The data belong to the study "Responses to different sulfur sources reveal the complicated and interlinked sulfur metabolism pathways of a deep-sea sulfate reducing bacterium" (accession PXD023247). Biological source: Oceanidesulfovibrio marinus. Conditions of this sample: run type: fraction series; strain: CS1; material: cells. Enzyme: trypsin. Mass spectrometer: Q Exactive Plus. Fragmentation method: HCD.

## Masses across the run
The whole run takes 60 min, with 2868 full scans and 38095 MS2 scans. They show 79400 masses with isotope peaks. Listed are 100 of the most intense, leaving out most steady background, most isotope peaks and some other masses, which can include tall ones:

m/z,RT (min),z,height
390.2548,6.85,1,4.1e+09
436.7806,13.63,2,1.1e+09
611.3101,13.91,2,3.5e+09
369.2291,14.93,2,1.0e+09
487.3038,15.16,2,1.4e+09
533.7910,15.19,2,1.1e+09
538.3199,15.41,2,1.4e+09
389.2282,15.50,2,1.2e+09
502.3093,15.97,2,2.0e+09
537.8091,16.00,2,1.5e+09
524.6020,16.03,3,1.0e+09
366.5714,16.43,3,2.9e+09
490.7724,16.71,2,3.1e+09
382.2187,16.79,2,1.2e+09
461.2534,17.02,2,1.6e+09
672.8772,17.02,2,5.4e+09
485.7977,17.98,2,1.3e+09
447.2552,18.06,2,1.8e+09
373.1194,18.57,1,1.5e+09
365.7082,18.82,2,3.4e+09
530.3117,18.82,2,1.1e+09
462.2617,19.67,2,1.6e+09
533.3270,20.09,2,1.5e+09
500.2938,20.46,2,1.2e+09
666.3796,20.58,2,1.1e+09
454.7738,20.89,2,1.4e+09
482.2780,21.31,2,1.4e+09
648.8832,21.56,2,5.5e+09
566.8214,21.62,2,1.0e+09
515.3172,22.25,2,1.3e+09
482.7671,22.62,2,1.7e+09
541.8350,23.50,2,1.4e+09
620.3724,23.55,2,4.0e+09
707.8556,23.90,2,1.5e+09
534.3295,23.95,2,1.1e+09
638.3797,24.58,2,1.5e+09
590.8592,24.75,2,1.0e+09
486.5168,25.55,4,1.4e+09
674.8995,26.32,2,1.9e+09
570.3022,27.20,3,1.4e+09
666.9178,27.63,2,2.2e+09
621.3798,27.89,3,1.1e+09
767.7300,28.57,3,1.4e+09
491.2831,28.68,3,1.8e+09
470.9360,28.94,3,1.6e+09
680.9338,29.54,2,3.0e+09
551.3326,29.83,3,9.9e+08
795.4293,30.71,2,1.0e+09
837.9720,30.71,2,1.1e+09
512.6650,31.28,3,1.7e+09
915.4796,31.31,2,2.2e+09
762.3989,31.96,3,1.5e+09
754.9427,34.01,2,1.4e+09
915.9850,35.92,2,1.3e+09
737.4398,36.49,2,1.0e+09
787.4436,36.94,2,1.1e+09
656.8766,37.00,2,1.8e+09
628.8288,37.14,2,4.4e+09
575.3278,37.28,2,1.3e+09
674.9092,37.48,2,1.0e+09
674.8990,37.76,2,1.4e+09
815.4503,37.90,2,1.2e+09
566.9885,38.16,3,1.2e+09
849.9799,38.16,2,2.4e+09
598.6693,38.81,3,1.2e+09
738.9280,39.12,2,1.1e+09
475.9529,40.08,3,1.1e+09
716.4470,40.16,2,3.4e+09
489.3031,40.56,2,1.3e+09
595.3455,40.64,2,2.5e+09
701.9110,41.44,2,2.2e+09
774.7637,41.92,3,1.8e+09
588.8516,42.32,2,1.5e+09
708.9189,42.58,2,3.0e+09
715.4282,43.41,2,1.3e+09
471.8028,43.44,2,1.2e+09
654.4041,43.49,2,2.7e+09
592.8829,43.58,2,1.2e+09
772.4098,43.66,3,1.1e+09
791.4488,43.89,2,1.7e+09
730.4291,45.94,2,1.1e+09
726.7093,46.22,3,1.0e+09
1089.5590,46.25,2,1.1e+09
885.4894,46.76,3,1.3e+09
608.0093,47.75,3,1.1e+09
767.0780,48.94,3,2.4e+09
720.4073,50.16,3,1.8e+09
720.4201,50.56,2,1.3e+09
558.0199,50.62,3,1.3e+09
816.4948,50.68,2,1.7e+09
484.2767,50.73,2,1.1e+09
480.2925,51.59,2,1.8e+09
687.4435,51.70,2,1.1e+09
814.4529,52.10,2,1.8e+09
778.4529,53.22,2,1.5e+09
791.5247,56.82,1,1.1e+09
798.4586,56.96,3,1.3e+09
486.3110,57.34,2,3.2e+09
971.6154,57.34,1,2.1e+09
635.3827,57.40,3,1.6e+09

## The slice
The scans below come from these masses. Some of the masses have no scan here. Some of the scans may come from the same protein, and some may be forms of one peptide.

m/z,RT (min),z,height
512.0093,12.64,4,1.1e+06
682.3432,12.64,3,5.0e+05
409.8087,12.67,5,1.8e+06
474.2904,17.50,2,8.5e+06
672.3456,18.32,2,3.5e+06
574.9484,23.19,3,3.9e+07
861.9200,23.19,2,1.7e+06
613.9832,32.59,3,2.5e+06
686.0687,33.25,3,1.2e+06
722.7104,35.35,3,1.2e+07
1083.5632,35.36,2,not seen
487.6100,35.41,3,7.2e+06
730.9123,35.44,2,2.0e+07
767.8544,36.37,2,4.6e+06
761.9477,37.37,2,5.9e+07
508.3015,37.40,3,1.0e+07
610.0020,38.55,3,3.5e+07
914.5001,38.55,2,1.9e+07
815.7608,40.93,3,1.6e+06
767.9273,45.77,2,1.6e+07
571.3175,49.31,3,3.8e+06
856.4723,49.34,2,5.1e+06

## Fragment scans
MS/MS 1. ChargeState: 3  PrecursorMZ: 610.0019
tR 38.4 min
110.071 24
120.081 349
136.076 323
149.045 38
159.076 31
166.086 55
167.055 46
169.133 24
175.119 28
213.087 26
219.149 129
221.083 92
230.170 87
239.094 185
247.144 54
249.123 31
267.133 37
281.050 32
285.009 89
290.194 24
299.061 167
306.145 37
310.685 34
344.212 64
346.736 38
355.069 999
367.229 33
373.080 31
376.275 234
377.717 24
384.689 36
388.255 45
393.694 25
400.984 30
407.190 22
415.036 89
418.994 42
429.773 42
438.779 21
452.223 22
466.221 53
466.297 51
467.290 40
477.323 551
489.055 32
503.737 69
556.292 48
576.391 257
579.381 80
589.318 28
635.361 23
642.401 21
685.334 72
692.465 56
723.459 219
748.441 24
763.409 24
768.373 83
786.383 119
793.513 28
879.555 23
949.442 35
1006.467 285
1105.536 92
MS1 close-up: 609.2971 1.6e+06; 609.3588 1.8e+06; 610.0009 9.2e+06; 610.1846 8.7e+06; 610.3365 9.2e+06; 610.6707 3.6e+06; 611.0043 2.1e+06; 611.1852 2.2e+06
Identified fragments: 376.275 y1 +K[TMT6plex] | 477.323 y2 +T | 576.391 y3 +V | 723.459 y4 +F | 879.555 y6 +GV | 344.212 b1 +[TMT6plex]-N | 556.292 b3 +PD | 685.334 b4 +E | 786.383 b5 +T | 949.442 b6 +Y | 1006.467 b7 +G | 1105.536 b8 +V | 768.373 b5-H2O | 213.087 int. PD | 219.149 int. VF-CO | 247.144 int. VF | 120.081 F immonium | 136.076 Y immonium | 230.170 cleaved tag
Assignment: [TMT6plex]-NPDETYGVFVTK[TMT6plex]
Posterior probability: 99%

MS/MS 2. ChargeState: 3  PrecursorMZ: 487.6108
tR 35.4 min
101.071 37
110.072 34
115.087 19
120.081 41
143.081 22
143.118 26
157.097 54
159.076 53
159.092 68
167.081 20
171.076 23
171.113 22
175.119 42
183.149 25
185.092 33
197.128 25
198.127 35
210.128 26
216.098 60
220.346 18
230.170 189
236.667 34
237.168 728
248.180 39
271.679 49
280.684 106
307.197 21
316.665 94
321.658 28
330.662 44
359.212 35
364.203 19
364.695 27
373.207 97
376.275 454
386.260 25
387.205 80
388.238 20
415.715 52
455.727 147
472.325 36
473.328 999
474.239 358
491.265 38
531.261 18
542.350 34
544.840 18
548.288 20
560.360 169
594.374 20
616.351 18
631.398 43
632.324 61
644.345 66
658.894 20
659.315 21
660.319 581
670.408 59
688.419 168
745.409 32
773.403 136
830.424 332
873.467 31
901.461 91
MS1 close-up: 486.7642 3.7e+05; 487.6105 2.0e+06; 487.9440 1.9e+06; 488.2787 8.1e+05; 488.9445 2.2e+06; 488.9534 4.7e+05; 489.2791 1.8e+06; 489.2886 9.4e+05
Identified fragments: 376.275 y1 +K[TMT6plex] | 473.328 y2 +P | 237.168 y2^2+ | 560.360 y3 +S | 280.684 y3^2+ | 631.398 y4 +A | 688.419 y5 +G | 359.212 b1 +[TMT6plex]-E | 474.239 b2 +D | 660.319 b3 +W | 773.403 b4 +L | 830.424 b5 +G | 901.461 b6 +A | 542.350 y3-H2O | 271.679 y3-H2O^2+ | 307.197 y4-H2O^2+ | 670.408 y5-H2O | 632.324 a3 | 745.409 a4 | 873.467 a6 | 143.118 int. LG-CO | 157.097 int. SP-CO | 159.076 int. AS | 167.081 int. SP-H2O | 171.113 int. LG | 185.092 int. SP | 216.098 int. GAS | 159.092 W immonium | 230.170 cleaved tag
Assignment: [TMT6plex]-EDWLGASPK[TMT6plex]
Posterior probability: 99%

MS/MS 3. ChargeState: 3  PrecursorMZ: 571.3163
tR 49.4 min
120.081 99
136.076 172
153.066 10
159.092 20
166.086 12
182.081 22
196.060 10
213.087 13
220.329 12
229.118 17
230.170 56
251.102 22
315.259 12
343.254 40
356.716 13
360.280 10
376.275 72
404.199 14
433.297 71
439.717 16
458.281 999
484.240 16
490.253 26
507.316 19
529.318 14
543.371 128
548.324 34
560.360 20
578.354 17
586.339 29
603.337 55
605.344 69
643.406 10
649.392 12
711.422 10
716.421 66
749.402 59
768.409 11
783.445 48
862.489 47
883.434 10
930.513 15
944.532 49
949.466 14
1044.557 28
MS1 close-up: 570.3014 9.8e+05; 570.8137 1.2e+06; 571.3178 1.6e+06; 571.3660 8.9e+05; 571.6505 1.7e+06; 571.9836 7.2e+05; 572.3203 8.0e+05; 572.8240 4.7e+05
Identified fragments: 376.275 y1 +K[TMT6plex] | 433.297 y2 +G | 548.324 y3 +D | 605.344 y4 +G | 768.409 y5 +Y | 883.434 y6 +D | 490.253 b2 +[TMT6plex]-ME | 603.337 b3 +I | 716.421 b4 +L | 944.532 b6 +LD | 136.076 Y immonium | 230.170 cleaved tag
Assignment: [TMT6plex]-MEILLDYGDGK[TMT6plex]
Posterior probability: 99%

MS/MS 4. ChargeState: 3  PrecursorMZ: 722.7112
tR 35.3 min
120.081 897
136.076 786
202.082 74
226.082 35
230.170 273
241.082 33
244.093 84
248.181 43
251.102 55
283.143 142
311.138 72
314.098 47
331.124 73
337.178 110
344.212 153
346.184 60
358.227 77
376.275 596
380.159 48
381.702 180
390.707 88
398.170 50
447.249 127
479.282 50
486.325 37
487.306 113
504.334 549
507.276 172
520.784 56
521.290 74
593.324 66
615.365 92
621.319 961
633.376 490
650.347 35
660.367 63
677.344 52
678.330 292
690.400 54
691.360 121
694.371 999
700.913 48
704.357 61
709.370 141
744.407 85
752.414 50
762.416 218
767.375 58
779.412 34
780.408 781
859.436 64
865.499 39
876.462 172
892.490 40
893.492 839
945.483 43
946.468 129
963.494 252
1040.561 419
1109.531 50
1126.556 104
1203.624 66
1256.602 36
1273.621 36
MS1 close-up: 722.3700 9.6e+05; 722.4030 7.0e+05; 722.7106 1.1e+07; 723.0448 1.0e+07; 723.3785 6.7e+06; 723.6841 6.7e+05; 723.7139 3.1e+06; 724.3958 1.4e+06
Identified fragments: 376.275 y1 +K[TMT6plex] | 504.334 y2 +Q | 633.376 y3 +E | 762.416 y4 +E | 876.462 y5 +N | 963.494 y6 +S | 1126.556 y7 +Y | 1273.621 y8 +F | 358.227 b1 +[TMT6plex]-Q | 521.290 b2 +Y | 709.370 b4 +TS | 780.408 b5 +A | 893.492 b6 +I | 1040.561 b7 +F | 1203.624 b8 +Y | 486.325 y2-H2O | 487.306 y2-NH3 | 615.365 y3-H2O | 744.407 y4-H2O | 859.436 y5-NH3 | 945.483 y6-H2O | 946.468 y6-NH3 | 1109.531 y7-NH3 | 1256.602 y8-NH3 | 691.360 b4-H2O | 752.414 a5 | 865.499 a6 | 202.082 int. SN | 226.082 int. NE-H2O | 244.093 int. NE | 251.102 int. YS | 283.143 int. FY-CO | 311.138 int. FY | 331.124 int. SNE | 380.159 int. FYS-H2O | 398.170 int. FYS | 120.081 F immonium | 136.076 Y immonium | 230.170 cleaved tag
Assignment: [TMT6plex]-QYTSAIFYSNEEQK[TMT6plex]
Posterior probability: 99%

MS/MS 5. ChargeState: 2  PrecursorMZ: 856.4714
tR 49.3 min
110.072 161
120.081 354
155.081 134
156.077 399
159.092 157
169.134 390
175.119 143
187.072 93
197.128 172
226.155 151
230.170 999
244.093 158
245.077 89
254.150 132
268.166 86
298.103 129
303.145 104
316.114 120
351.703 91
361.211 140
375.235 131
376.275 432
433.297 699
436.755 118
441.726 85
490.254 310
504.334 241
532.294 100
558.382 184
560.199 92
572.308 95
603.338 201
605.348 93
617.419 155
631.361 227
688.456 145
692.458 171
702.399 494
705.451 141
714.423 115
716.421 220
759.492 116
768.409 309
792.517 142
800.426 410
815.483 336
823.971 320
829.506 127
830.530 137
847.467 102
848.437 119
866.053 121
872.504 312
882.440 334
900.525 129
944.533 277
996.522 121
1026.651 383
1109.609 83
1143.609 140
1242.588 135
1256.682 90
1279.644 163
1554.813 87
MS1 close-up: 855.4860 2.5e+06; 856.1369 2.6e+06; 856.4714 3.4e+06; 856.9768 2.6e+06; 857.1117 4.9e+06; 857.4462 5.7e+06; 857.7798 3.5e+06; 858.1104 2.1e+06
The same neutral mass as scan 3, at another charge and at about the same time. The peaks in common include scan 3's b2, b3, b4, b6, y1, y2, y4 and y5.
Identified fragments: 376.275 y1 +K[TMT6plex] | 433.297 y2 +G | 605.348 y4 +GD | 768.409 y5 +Y | 996.522 y7 +LD | 1109.609 y8 +L | 361.211 b1 +[TMT6plex]-M | 490.254 b2 +E | 603.338 b3 +I | 716.421 b4 +L | 829.506 b5 +L | 944.533 b6 +D | 1279.644 b9 +YGD | 847.467 prec-H2O^2+ | 230.170 cleaved tag
Assignment: [TMT6plex]-MEILLDYGDGK[TMT6plex]
Posterior probability: 99%

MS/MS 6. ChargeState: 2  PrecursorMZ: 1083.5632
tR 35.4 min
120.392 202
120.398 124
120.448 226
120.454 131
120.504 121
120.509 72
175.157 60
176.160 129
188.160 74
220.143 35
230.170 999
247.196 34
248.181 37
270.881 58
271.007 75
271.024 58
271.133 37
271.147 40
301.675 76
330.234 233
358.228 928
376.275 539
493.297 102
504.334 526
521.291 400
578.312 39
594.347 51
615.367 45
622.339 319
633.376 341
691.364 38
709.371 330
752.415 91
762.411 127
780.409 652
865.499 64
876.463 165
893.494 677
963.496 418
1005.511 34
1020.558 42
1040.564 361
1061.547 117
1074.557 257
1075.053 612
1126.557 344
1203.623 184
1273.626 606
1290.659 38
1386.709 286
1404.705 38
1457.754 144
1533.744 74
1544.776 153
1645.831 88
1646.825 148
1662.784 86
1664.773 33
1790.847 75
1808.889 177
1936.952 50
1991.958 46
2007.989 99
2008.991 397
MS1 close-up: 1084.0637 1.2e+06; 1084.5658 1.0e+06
The same neutral mass as scan 4, at another charge and at about the same time. Shared peaks include that scan's b8, y1, y2, y3, y5, y6, y7 and y8.
Identified fragments: 376.275 y1 +K[TMT6plex] | 504.334 y2 +Q | 633.376 y3 +E | 876.463 y5 +NE | 963.496 y6 +S | 1126.557 y7 +Y | 1273.626 y8 +F | 1386.709 y9 +I | 1457.754 y10 +A | 1544.776 y11 +S | 1645.831 y12 +T | 1808.889 y13 +Y | 358.228 b1 +[TMT6plex]-Q | 521.291 b2 +Y | 622.339 b3 +T | 709.371 b4 +S | 780.409 b5 +A | 893.494 b6 +I | 1040.564 b7 +F | 1203.623 b8 +Y | 1290.659 b9 +S | 1404.705 b10 +N | 1533.744 b11 +E | 1662.784 b12 +E | 1790.847 b13 +Q | 615.367 y3-H2O | 691.364 b4-H2O | 330.234 a1 | 493.297 a2 | 594.347 a3 | 752.415 a5 | 865.499 a6 | 1074.557 prec-H2O^2+ | 1075.053 prec-NH3^2+ | 230.170 cleaved tag | 1646.825 y12 isotope
Assignment: [TMT6plex]-QYTSAIFYSNEEQK[TMT6plex]
Posterior probability: 99%

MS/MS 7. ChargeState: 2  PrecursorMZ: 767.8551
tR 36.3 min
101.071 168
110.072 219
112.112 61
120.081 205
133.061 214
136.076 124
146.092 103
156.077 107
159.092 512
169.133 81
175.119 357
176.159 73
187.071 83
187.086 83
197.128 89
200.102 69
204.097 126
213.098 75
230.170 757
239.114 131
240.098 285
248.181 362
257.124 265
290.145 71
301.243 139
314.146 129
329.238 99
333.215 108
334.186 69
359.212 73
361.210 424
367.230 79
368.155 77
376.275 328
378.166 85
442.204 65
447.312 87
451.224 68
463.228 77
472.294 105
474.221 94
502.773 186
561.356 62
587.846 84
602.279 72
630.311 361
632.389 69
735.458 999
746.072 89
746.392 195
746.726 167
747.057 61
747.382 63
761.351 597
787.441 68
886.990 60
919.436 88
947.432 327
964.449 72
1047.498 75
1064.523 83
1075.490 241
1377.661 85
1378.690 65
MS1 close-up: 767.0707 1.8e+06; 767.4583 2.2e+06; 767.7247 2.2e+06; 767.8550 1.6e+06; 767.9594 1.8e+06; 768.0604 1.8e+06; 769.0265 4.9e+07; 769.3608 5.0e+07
Identified fragments: 133.061 y1 +N | 204.097 y2 +A | 361.210 b1 +[TMT6plex]-M | 630.311 b4 +PGD | 761.351 b5 +M | 947.432 b6 +W | 1075.490 b7 +Q | 187.071 y2-NH3 | 314.146 y3-H2O | 442.204 y4-H2O | 333.215 a1 | 919.436 a6 | 1047.498 a7 | 101.071 Q immonium | 159.092 W immonium | 230.170 cleaved tag
Assignment: [TMT6plex]-MPGDMWQQQAN
Posterior probability: 99%

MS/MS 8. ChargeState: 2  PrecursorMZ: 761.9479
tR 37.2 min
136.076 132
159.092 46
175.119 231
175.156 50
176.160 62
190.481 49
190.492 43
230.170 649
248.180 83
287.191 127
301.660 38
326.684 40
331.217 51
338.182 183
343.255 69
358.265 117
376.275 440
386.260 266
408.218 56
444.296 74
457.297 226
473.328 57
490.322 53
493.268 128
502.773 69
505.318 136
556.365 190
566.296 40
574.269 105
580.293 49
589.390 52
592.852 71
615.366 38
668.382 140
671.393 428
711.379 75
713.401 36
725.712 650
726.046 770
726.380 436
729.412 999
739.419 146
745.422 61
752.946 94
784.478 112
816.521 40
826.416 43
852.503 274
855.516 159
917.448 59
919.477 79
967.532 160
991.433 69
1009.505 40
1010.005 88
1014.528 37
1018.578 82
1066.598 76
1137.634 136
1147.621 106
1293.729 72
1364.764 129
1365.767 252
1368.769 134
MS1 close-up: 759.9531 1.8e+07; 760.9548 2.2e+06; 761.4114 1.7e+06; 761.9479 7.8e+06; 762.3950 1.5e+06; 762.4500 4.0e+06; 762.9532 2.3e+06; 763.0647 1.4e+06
Identified fragments: 376.275 y1 +K[TMT6plex] | 505.318 y2 +E | 668.382 y3 +Y | 739.419 y4 +A | 852.503 y5 +L | 967.532 y6 +D | 1066.598 y7 +V | 1137.634 y8 +A | 287.191 b1 +[TMT6plex]-G | 386.260 b2 +V | 457.297 b3 +A | 556.365 b4 +V | 671.393 b5 +D | 784.478 b6 +L | 855.516 b7 +A | 1018.578 b8 +Y | 1147.621 b9 +E | 358.265 a2 | 752.946 prec-H2O^2+ | 136.076 Y immonium | 230.170 cleaved tag
Assignment: [TMT6plex]-GVAVDLAYEK[TMT6plex]
Posterior probability: 99%

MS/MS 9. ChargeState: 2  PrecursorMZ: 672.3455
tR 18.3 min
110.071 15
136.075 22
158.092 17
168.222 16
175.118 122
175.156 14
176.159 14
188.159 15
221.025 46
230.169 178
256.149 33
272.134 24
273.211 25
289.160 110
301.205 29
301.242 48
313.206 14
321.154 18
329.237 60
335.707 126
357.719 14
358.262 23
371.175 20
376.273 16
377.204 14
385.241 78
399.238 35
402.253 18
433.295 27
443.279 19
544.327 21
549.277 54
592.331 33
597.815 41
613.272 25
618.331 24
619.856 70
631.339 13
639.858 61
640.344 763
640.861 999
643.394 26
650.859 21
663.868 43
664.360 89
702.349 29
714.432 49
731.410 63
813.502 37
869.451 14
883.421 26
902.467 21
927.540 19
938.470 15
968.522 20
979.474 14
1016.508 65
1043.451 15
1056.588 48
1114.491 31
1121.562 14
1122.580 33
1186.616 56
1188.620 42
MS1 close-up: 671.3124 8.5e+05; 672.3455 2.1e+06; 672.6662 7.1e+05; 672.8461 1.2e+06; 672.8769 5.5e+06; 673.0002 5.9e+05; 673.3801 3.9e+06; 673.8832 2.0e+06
Identified fragments: 175.118 y1 +R | 613.272 y4 +M[Oxidation]QY | 301.205 b1 +[TMT6plex]-A | 402.253 b2 +T | 731.410 b5 +LTD | 158.092 y1-NH3 | 321.154 y2-NH3 | 549.277 y4-CH4SO | 979.474 y8-CH4SO | 273.211 a1 | 640.344 prec-CH4SO^2+ | 136.075 Y immonium | 230.169 cleaved tag
Assignment: [TMT6plex]-ATLTDM[Oxidation]QYR
Posterior probability: 90%
Probable second peptide in the scan: [TMT6plex]-VNTVAVNENR/2 at m/z 672.88, with 289.160 y2 | 443.279 b2 | 544.327 b3 | 643.394 b4 | 702.349 y6 | 714.432 b5 | 813.502 b6 | 902.467 y8 | 927.540 b7 | 1016.508 y9 | 1056.588 b8

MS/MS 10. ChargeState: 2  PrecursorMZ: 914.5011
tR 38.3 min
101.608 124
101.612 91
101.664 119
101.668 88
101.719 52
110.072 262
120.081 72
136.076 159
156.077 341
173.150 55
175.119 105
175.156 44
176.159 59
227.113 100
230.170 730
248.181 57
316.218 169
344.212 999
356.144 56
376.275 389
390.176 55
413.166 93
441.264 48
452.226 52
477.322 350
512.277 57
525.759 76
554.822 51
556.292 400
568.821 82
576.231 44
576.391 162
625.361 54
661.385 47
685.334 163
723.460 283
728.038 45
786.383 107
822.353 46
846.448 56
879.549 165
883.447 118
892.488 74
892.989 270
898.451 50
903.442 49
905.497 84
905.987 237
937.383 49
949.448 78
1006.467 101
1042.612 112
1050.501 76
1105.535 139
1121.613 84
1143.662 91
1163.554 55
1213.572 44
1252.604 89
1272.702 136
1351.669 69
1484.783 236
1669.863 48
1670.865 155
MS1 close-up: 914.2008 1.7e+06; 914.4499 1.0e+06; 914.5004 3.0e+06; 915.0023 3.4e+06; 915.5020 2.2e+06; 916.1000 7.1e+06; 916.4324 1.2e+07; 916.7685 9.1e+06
The same neutral mass as scan 1, in a different charge state and at about the same time. The peaks in common include that scan's b6, b7, b8, y1, y2, y3, y4 and y6.
Identified fragments: 376.275 y1 +K[TMT6plex] | 477.322 y2 +T | 576.391 y3 +V | 723.460 y4 +F | 879.549 y6 +GV | 1042.612 y7 +Y | 1143.662 y8 +T | 1272.702 y9 +E | 1484.783 y11 +PD | 344.212 b1 +[TMT6plex]-N | 441.264 b2 +P | 556.292 b3 +D | 685.334 b4 +E | 786.383 b5 +T | 949.448 b6 +Y | 1006.467 b7 +G | 1105.535 b8 +V | 1252.604 b9 +F | 1351.669 b10 +V | 316.218 a1 | 905.497 prec-H2O^2+ | 905.987 prec-NH3^2+ | 120.081 F immonium | 136.076 Y immonium | 230.170 cleaved tag
Assignment: [TMT6plex]-NPDETYGVFVTK[TMT6plex]
Posterior probability: 99%

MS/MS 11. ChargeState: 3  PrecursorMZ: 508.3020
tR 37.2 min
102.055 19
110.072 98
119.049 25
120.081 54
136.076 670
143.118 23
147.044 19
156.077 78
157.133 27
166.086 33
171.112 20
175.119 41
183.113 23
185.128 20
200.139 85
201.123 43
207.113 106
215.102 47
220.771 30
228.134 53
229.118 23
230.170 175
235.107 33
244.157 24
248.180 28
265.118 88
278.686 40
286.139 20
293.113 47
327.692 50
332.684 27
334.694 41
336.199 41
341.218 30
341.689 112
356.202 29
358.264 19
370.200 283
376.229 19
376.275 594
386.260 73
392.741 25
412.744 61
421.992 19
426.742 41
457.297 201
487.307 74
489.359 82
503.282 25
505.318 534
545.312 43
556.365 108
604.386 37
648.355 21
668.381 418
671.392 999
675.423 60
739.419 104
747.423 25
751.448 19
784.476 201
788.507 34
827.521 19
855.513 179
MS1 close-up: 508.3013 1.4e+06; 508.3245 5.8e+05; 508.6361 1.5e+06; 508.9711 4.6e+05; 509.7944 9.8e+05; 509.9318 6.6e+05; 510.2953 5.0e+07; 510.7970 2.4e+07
The same neutral mass as scan 8, at another charge and at about the same time. Recurring here: that scan's b4, b5, b6, b7, y1, y2, y3 and y4.
Identified fragments: 376.275 y1 +K[TMT6plex] | 505.318 y2 +E | 668.381 y3 +Y | 334.694 y3^2+ | 739.419 y4 +A | 356.202 y7^3+ +VDL | 386.260 b2 +[TMT6plex]-GV | 457.297 b3 +A | 556.365 b4 +V | 671.392 b5 +D | 784.476 b6 +L | 855.513 b7 +A | 487.307 y2-H2O | 244.157 y2-H2O^2+ | 358.264 a2 | 827.521 a7 | 143.118 int. VA-CO | 157.133 int. LA-CO | 171.112 int. VA | 185.128 int. LA | 201.123 int. DL-CO | 207.113 int. AY-CO | 215.102 int. VD | 229.118 int. DL | 235.107 int. AY | 265.118 int. YE-CO | 286.139 int. AVD | 293.113 int. YE | 102.055 E immonium | 136.076 Y immonium | 230.170 cleaved tag
Assignment: [TMT6plex]-GVAVDLAYEK[TMT6plex]
Posterior probability: 99%

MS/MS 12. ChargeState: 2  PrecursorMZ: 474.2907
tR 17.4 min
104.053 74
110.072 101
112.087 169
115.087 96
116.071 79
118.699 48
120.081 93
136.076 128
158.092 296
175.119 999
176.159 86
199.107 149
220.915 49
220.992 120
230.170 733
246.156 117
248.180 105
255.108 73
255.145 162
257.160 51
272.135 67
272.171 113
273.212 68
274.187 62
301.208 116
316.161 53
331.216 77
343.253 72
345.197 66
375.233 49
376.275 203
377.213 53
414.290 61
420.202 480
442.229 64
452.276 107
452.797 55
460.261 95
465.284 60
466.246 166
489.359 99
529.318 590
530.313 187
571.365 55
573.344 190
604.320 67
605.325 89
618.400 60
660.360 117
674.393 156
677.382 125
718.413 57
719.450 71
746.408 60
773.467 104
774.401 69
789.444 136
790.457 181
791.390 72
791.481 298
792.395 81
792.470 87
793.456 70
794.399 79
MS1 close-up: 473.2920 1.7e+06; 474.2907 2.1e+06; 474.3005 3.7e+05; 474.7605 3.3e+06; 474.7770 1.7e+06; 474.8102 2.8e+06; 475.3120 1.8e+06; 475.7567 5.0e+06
Identified fragments: -
Assignment: no peptide assigned

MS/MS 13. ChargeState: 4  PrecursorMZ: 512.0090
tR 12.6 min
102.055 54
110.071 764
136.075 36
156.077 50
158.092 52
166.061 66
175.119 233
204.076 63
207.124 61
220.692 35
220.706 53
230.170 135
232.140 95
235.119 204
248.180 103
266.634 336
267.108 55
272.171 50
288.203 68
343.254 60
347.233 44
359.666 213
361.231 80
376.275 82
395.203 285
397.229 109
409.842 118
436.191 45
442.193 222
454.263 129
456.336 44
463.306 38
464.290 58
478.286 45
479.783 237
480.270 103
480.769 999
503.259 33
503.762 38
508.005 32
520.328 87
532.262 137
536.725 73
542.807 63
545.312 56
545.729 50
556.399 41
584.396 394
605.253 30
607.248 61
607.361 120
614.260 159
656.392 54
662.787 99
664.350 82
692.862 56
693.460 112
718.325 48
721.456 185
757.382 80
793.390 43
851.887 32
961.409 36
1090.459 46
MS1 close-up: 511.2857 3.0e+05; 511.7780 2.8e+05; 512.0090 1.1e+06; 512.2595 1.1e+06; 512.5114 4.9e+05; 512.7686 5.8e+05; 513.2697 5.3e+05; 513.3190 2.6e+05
Identified fragments: 175.119 y1 +R | 395.203 y3 +GY | 532.262 y4 +H | 266.634 y4^2+ | 718.325 y6 +GE | 359.666 y6^2+ | 961.409 y8 +QD | 1090.459 y9 +E | 545.729 y9^2+ | 614.260 y10^2+ +H | 409.842 y10^3+ | 662.787 y11^2+ +P | 442.193 y11^3+ | 851.887 y15^2+ | 343.254 b1 +[TMT6plex]-I | 456.336 b2 +L | 584.396 b4 +GA | 721.456 b5 +H | 361.231 b5^2+ | 478.286 b7^2+ +PH | 542.807 b8^2+ +E | 664.350 b10^2+ +QD | 692.862 b11^2+ +G | 757.382 b12^2+ +E | 158.092 y1-NH3 | 536.725 y9-H2O^2+ | 605.253 y10-H2O^2+ | 556.399 a4 | 693.460 a5 | 207.124 int. HP-CO | 235.119 int. HP | 267.108 int. HE | 607.248 int. PHEQD | 102.055 E immonium | 110.071 H immonium | 136.075 Y immonium | 230.170 cleaved tag
Assignment: [TMT6plex]-ILGAHPHEQDGEHGYR
Posterior probability: 99%

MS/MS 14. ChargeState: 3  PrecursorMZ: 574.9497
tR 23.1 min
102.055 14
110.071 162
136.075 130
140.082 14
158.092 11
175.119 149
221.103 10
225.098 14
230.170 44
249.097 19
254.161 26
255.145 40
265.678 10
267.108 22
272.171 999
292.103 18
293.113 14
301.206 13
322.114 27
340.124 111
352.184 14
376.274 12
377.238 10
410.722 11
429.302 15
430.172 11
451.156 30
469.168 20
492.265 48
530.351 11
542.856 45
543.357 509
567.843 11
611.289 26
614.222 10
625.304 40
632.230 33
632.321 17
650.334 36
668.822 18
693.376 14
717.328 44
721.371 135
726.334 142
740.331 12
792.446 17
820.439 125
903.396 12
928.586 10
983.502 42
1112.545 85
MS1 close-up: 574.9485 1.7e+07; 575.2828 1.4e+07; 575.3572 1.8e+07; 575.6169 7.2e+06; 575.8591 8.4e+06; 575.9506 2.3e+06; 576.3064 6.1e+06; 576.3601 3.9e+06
Identified fragments: 175.119 y1 +R | 272.171 y2 +P | 611.289 y5 +HSD | 740.331 y6 +E | 903.396 y7 +Y | 377.238 b1 +[TMT6plex]-F | 492.265 b2 +D | 650.334 b4 +GT | 721.371 b5 +A | 820.439 b6 +V | 983.502 b7 +Y | 1112.545 b8 +E | 625.304 b9^2+ +H | 668.822 b10^2+ +S | 726.334 b11^2+ +D | 158.092 y1-NH3 | 254.161 y2-H2O | 255.145 y2-NH3 | 632.321 b4-H2O | 717.328 b11-H2O^2+ | 693.376 a5 | 792.446 a6 | 225.098 int. HS | 249.097 int. EH-H2O | 267.108 int. EH | 293.113 int. YE | 322.114 int. HSD-H2O | 340.124 int. HSD | 430.172 int. YEH | 469.168 int. EHSD | 102.055 E immonium | 110.071 H immonium | 136.075 Y immonium | 230.170 cleaved tag
Assignment: [TMT6plex]-FDGTAVYEHSDPR
Posterior probability: 99%

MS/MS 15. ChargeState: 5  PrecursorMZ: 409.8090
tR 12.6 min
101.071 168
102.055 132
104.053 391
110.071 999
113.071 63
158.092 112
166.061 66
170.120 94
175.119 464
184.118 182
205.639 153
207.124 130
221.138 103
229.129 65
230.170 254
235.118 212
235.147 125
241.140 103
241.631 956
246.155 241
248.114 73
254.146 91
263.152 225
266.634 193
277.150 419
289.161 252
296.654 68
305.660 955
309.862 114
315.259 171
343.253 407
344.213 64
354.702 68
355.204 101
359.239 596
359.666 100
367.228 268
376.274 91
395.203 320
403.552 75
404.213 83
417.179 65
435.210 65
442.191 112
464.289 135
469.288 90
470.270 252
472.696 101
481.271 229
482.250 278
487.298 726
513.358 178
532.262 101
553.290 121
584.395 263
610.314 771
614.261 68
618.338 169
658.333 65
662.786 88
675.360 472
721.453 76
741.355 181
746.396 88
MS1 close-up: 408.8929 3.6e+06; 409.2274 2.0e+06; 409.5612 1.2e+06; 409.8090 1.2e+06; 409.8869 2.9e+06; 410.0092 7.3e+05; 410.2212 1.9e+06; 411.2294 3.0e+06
The same neutral mass as scan 13, at another charge and at about the same time. Shared peaks include that scan's y1, y3, y4, y4^2+, y6^2+, y10^2+, y11^2+ and y11^3+.
Identified fragments: 175.119 y1 +R | 395.203 y3 +GY | 532.262 y4 +H | 266.634 y4^2+ | 359.666 y6^2+ +GE | 417.179 y7^2+ +D | 614.261 y10^2+ +HEQ | 662.786 y11^2+ +P | 442.191 y11^3+ | 343.253 b1 +[TMT6plex]-I | 513.358 b3 +LG | 584.395 b4 +A | 721.453 b5 +H | 158.092 y1-NH3 | 472.696 y8-NH3^2+ | 315.259 a1 | 101.071 Q immonium | 102.055 E immonium | 110.071 H immonium | 230.170 cleaved tag
Assignment: [TMT6plex]-ILGAHPHEQDGEHGYR
Posterior probability: 99%
Probable second peptide in the scan: [TMT6plex]-HDAGMQLAR/3 at m/z 409.89, with 246.155 y2 | 359.239 y3 | 487.298 y4 | 553.290 b3 | 610.314 b4 | 618.338 y5 | 675.360 y6 | 741.355 b5 | 746.396 y7

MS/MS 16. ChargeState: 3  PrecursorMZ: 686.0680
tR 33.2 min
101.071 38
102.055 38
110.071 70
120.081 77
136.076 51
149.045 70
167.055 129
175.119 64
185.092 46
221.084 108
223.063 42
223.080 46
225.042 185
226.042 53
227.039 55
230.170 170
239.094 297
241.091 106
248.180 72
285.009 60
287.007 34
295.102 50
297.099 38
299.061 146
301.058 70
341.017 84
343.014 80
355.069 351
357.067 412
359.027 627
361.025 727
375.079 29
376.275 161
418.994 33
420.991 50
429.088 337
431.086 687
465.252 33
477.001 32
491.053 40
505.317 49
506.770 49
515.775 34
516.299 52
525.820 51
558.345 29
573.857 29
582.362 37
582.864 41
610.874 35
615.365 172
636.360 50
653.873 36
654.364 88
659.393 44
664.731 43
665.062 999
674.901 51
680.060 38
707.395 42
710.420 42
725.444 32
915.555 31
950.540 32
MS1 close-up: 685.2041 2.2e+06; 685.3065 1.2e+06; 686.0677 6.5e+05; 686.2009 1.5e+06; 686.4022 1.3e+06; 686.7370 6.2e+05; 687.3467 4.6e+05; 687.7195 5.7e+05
Identified fragments: 376.275 y1 +K[TMT6plex] | 505.317 y2 +E | 636.360 y3 +M | 707.395 y4 +A | 525.820 b5^2+ | 582.362 b6^2+ +I | 610.874 b7^2+ +G | 674.901 b8^2+ +Q | 710.420 b9^2+ +A | 680.060 prec-NH3^3+ | 101.071 Q immonium | 102.055 E immonium | 120.081 F immonium | 230.170 cleaved tag | 582.864 b6^2+ isotope
Assignment: [TMT6plex]-K[TMT6plex]QFTSIGQAMEK[TMT6plex] as its M+1 isotope
Posterior probability: 85%

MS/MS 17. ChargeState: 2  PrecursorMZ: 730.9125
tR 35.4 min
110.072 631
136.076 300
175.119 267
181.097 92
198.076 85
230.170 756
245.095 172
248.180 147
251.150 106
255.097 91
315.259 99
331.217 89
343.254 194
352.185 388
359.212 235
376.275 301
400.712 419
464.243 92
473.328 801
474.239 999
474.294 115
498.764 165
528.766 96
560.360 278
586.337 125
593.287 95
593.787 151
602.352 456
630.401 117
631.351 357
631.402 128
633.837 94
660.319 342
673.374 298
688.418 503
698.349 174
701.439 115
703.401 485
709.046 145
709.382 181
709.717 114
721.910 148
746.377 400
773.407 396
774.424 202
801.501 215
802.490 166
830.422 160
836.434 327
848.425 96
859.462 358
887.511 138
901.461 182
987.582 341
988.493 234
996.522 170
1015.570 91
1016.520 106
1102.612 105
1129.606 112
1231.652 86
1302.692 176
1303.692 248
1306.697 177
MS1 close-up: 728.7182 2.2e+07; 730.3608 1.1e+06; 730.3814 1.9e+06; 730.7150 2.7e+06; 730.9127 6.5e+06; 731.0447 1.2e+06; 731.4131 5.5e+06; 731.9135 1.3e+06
The same neutral mass as scan 2, at another charge and at about the same time. Shared peaks include scan 2's b4, b5, b6, y1, y2, y3, y4 and y5.
Identified fragments: 376.275 y1 +K[TMT6plex] | 473.328 y2 +P | 560.360 y3 +S | 631.402 y4 +A | 688.418 y5 +G | 801.501 y6 +L | 987.582 y7 +W | 1102.612 y8 +D | 359.212 b1 +[TMT6plex]-E | 474.239 b2 +D | 660.319 b3 +W | 773.407 b4 +L | 830.422 b5 +G | 901.461 b6 +A | 988.493 b7 +S | 331.217 a1 | 721.910 prec-H2O^2+ | 230.170 cleaved tag
Assignment: [TMT6plex]-EDWLGASPK[TMT6plex]
Posterior probability: 99%

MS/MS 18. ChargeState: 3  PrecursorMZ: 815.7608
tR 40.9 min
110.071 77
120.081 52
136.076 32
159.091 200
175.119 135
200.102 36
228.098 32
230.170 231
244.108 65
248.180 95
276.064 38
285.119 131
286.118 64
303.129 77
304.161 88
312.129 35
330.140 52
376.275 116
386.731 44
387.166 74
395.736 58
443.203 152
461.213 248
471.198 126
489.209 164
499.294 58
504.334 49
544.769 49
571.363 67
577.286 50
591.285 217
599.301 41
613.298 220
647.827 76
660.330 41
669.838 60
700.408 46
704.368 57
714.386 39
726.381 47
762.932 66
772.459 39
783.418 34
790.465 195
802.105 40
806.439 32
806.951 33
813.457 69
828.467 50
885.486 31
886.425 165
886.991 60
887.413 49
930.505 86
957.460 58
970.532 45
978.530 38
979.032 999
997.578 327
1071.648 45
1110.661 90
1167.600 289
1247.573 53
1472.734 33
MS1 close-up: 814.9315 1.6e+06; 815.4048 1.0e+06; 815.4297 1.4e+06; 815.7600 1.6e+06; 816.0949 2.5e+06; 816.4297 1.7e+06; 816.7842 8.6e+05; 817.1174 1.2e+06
Identified fragments: 175.119 y1 +R | 304.161 y2 +E | 660.330 y5 +NIE | 886.425 y7 +PE | 957.460 y8 +A | 1167.600 y10 +PL | 762.932 y11^2+ +K[TMT6plex] | 813.457 y12^2+ +T | 886.991 y13^2+ +F | 930.505 y14^2+ +S | 979.032 y15^2+ +P | 303.129 b4 | 489.209 b5 +W | 228.098 b3-H2O | 285.119 b4-H2O | 471.198 b5-H2O | 461.213 a5 | 244.108 int. GW | 790.465 int. PSFTK[TMT6plex] | 120.081 F immonium | 159.091 W immonium | 230.170 cleaved tag
Assignment: SGTGWPSFTK[TMT6plex]PLAPENIEER
Posterior probability: 99%

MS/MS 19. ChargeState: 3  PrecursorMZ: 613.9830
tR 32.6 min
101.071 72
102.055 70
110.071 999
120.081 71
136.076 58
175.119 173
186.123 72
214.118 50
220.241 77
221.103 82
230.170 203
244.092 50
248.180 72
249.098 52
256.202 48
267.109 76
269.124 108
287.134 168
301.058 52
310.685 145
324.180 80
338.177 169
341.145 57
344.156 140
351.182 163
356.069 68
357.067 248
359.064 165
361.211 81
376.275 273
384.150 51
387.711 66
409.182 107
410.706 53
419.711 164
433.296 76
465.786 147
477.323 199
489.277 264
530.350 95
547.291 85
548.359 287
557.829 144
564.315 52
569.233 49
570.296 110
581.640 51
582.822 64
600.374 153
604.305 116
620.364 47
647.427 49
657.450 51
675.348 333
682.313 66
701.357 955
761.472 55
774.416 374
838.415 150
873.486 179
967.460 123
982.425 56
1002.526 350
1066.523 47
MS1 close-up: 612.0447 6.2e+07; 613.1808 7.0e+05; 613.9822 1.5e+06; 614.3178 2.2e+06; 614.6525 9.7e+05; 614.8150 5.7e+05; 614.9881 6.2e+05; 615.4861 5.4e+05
Identified fragments: 175.119 y1 +R | 489.277 y4 +QVS | 604.305 y5 +D | 701.357 y6 +P | 351.182 y6^2+ | 838.415 y7 +H | 419.711 y7^2+ | 967.460 y8 +E | 1066.523 y9 +V | 361.211 b1 +[TMT6plex]-M | 547.291 b2 +W | 675.348 b3 +Q | 774.416 b4 +V | 873.486 b5 +V | 1002.526 b6 +E | 570.296 b7^2+ +H | 410.706 y7-H2O^2+ | 244.092 int. DQ | 249.098 int. EH-H2O | 267.109 int. EH | 341.145 int. PDQ | 101.071 Q immonium | 102.055 E immonium | 110.071 H immonium | 230.170 cleaved tag
Assignment: [TMT6plex]-MWQVVEHPDQVSR
Posterior probability: 99%

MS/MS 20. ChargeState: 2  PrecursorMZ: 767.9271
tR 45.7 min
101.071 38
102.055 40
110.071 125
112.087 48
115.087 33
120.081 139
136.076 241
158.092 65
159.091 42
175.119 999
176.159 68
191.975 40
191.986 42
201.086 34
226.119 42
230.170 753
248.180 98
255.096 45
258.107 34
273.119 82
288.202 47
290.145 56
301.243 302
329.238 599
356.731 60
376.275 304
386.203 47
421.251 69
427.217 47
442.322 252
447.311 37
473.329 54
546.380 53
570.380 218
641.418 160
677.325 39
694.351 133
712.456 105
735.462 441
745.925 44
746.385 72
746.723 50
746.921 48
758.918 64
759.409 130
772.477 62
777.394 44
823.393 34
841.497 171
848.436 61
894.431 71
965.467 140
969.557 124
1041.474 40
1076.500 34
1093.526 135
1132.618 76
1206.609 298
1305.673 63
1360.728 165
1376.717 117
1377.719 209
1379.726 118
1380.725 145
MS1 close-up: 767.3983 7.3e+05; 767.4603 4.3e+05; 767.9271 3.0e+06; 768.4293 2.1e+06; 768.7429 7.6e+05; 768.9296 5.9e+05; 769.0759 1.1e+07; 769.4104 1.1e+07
Identified fragments: 175.119 y1 +R | 290.145 y2 +D | 694.351 y5 +QYL | 823.393 y6 +E | 894.431 y7 +A | 965.467 y8 +A | 1093.526 y9 +Q | 1206.609 y10 +L | 329.238 b1 +[TMT6plex]-V | 442.322 b2 +L | 570.380 b3 +Q | 641.418 b4 +A | 712.456 b5 +A | 841.497 b6 +E | 969.557 b7 +Q | 1132.618 b8 +Y | 1360.728 b10 +LD | 158.092 y1-NH3 | 273.119 y2-NH3 | 386.203 y3-NH3 | 677.325 y5-NH3 | 1076.500 y9-NH3 | 301.243 a1 | 758.918 prec-H2O^2+ | 759.409 prec-NH3^2+ | 201.086 int. AE | 258.107 int. EQ | 101.071 Q immonium | 102.055 E immonium | 112.087 R-NH3 immonium | 136.076 Y immonium | 230.170 cleaved tag
Assignment: [TMT6plex]-VLQAAEQYLDR
Posterior probability: 99%

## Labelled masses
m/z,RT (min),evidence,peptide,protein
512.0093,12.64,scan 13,[TMT6plex]-ILGAHPHEQDGEHGYR,glgB
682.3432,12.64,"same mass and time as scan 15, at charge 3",[TMT6plex]-ILGAHPHEQDGEHGYR,glgB
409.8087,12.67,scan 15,[TMT6plex]-ILGAHPHEQDGEHGYR,glgB
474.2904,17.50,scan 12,unknown,-
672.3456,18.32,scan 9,[TMT6plex]-ATLTDM[Oxidation]QYR,msrB
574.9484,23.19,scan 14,[TMT6plex]-FDGTAVYEHSDPR,glgB
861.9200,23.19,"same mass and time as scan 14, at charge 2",[TMT6plex]-FDGTAVYEHSDPR,glgB
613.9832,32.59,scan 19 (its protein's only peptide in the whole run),[TMT6plex]-MWQVVEHPDQVSR,ABC transporter permease (A0ABX6NLG6) (rests on one peptide)
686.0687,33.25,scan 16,[TMT6plex]-K[TMT6plex]QFTSIGQAMEK[TMT6plex] as its M+1 isotope,DUF2088 domain-containing protein (A0ABX6NCC2)
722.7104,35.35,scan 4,[TMT6plex]-QYTSAIFYSNEEQK[TMT6plex],msrB
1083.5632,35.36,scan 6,[TMT6plex]-QYTSAIFYSNEEQK[TMT6plex],msrB
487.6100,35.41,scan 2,[TMT6plex]-EDWLGASPK[TMT6plex],DUF2088 domain-containing protein (A0ABX6NCC2)
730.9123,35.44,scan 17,[TMT6plex]-EDWLGASPK[TMT6plex],DUF2088 domain-containing protein (A0ABX6NCC2)
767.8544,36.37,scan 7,[TMT6plex]-MPGDMWQQQAN,glgB
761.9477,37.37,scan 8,[TMT6plex]-GVAVDLAYEK[TMT6plex],Trehalose 6-phosphate synthase (A0ABX6NCW7)
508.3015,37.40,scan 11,[TMT6plex]-GVAVDLAYEK[TMT6plex],Trehalose 6-phosphate synthase (A0ABX6NCW7)
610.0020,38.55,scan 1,[TMT6plex]-NPDETYGVFVTK[TMT6plex],Trehalose 6-phosphate synthase (A0ABX6NCW7)
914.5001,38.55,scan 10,[TMT6plex]-NPDETYGVFVTK[TMT6plex],Trehalose 6-phosphate synthase (A0ABX6NCW7)
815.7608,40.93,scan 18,SGTGWPSFTK[TMT6plex]PLAPENIEER,msrB
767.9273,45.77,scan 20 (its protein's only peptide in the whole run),[TMT6plex]-VLQAAEQYLDR,RDD domain-containing protein (A0A6P1ZKQ1) (rests on one peptide)
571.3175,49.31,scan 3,[TMT6plex]-MEILLDYGDGK[TMT6plex],DUF2088 domain-containing protein (A0ABX6NCC2)
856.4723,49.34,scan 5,[TMT6plex]-MEILLDYGDGK[TMT6plex],DUF2088 domain-containing protein (A0ABX6NCC2)

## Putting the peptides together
- Scans 1, 8, 10 and 11: 2 peptides of Trehalose 6-phosphate synthase (E8L03_05590, A0ABX6NCW7). These scans cover residues 79-88 and 365-376 of its 408 residues.
- Scans 2, 3, 5, 16 and 17: 3 peptides of DUF2088 domain-containing protein (E8L03_03240, A0ABX6NCC2). These scans cover residues 4-14, 217-225 and 230-241 of its 477 residues.
- Scans 4, 6, 9 and 18: 3 peptides of Multifunctional fusion protein (msrB, A0ABX6NI73). These scans cover residues 127-140, 259-267 and 309-328 of its 392 residues.
- Scans 7, 13, 14 and 15: 3 peptides of 1,4-alpha-glucan branching enzyme GlgB (glgB, A0A6P1ZLC7). These scans cover residues 28-43, 259-271 and 447-457 of its 644 residues.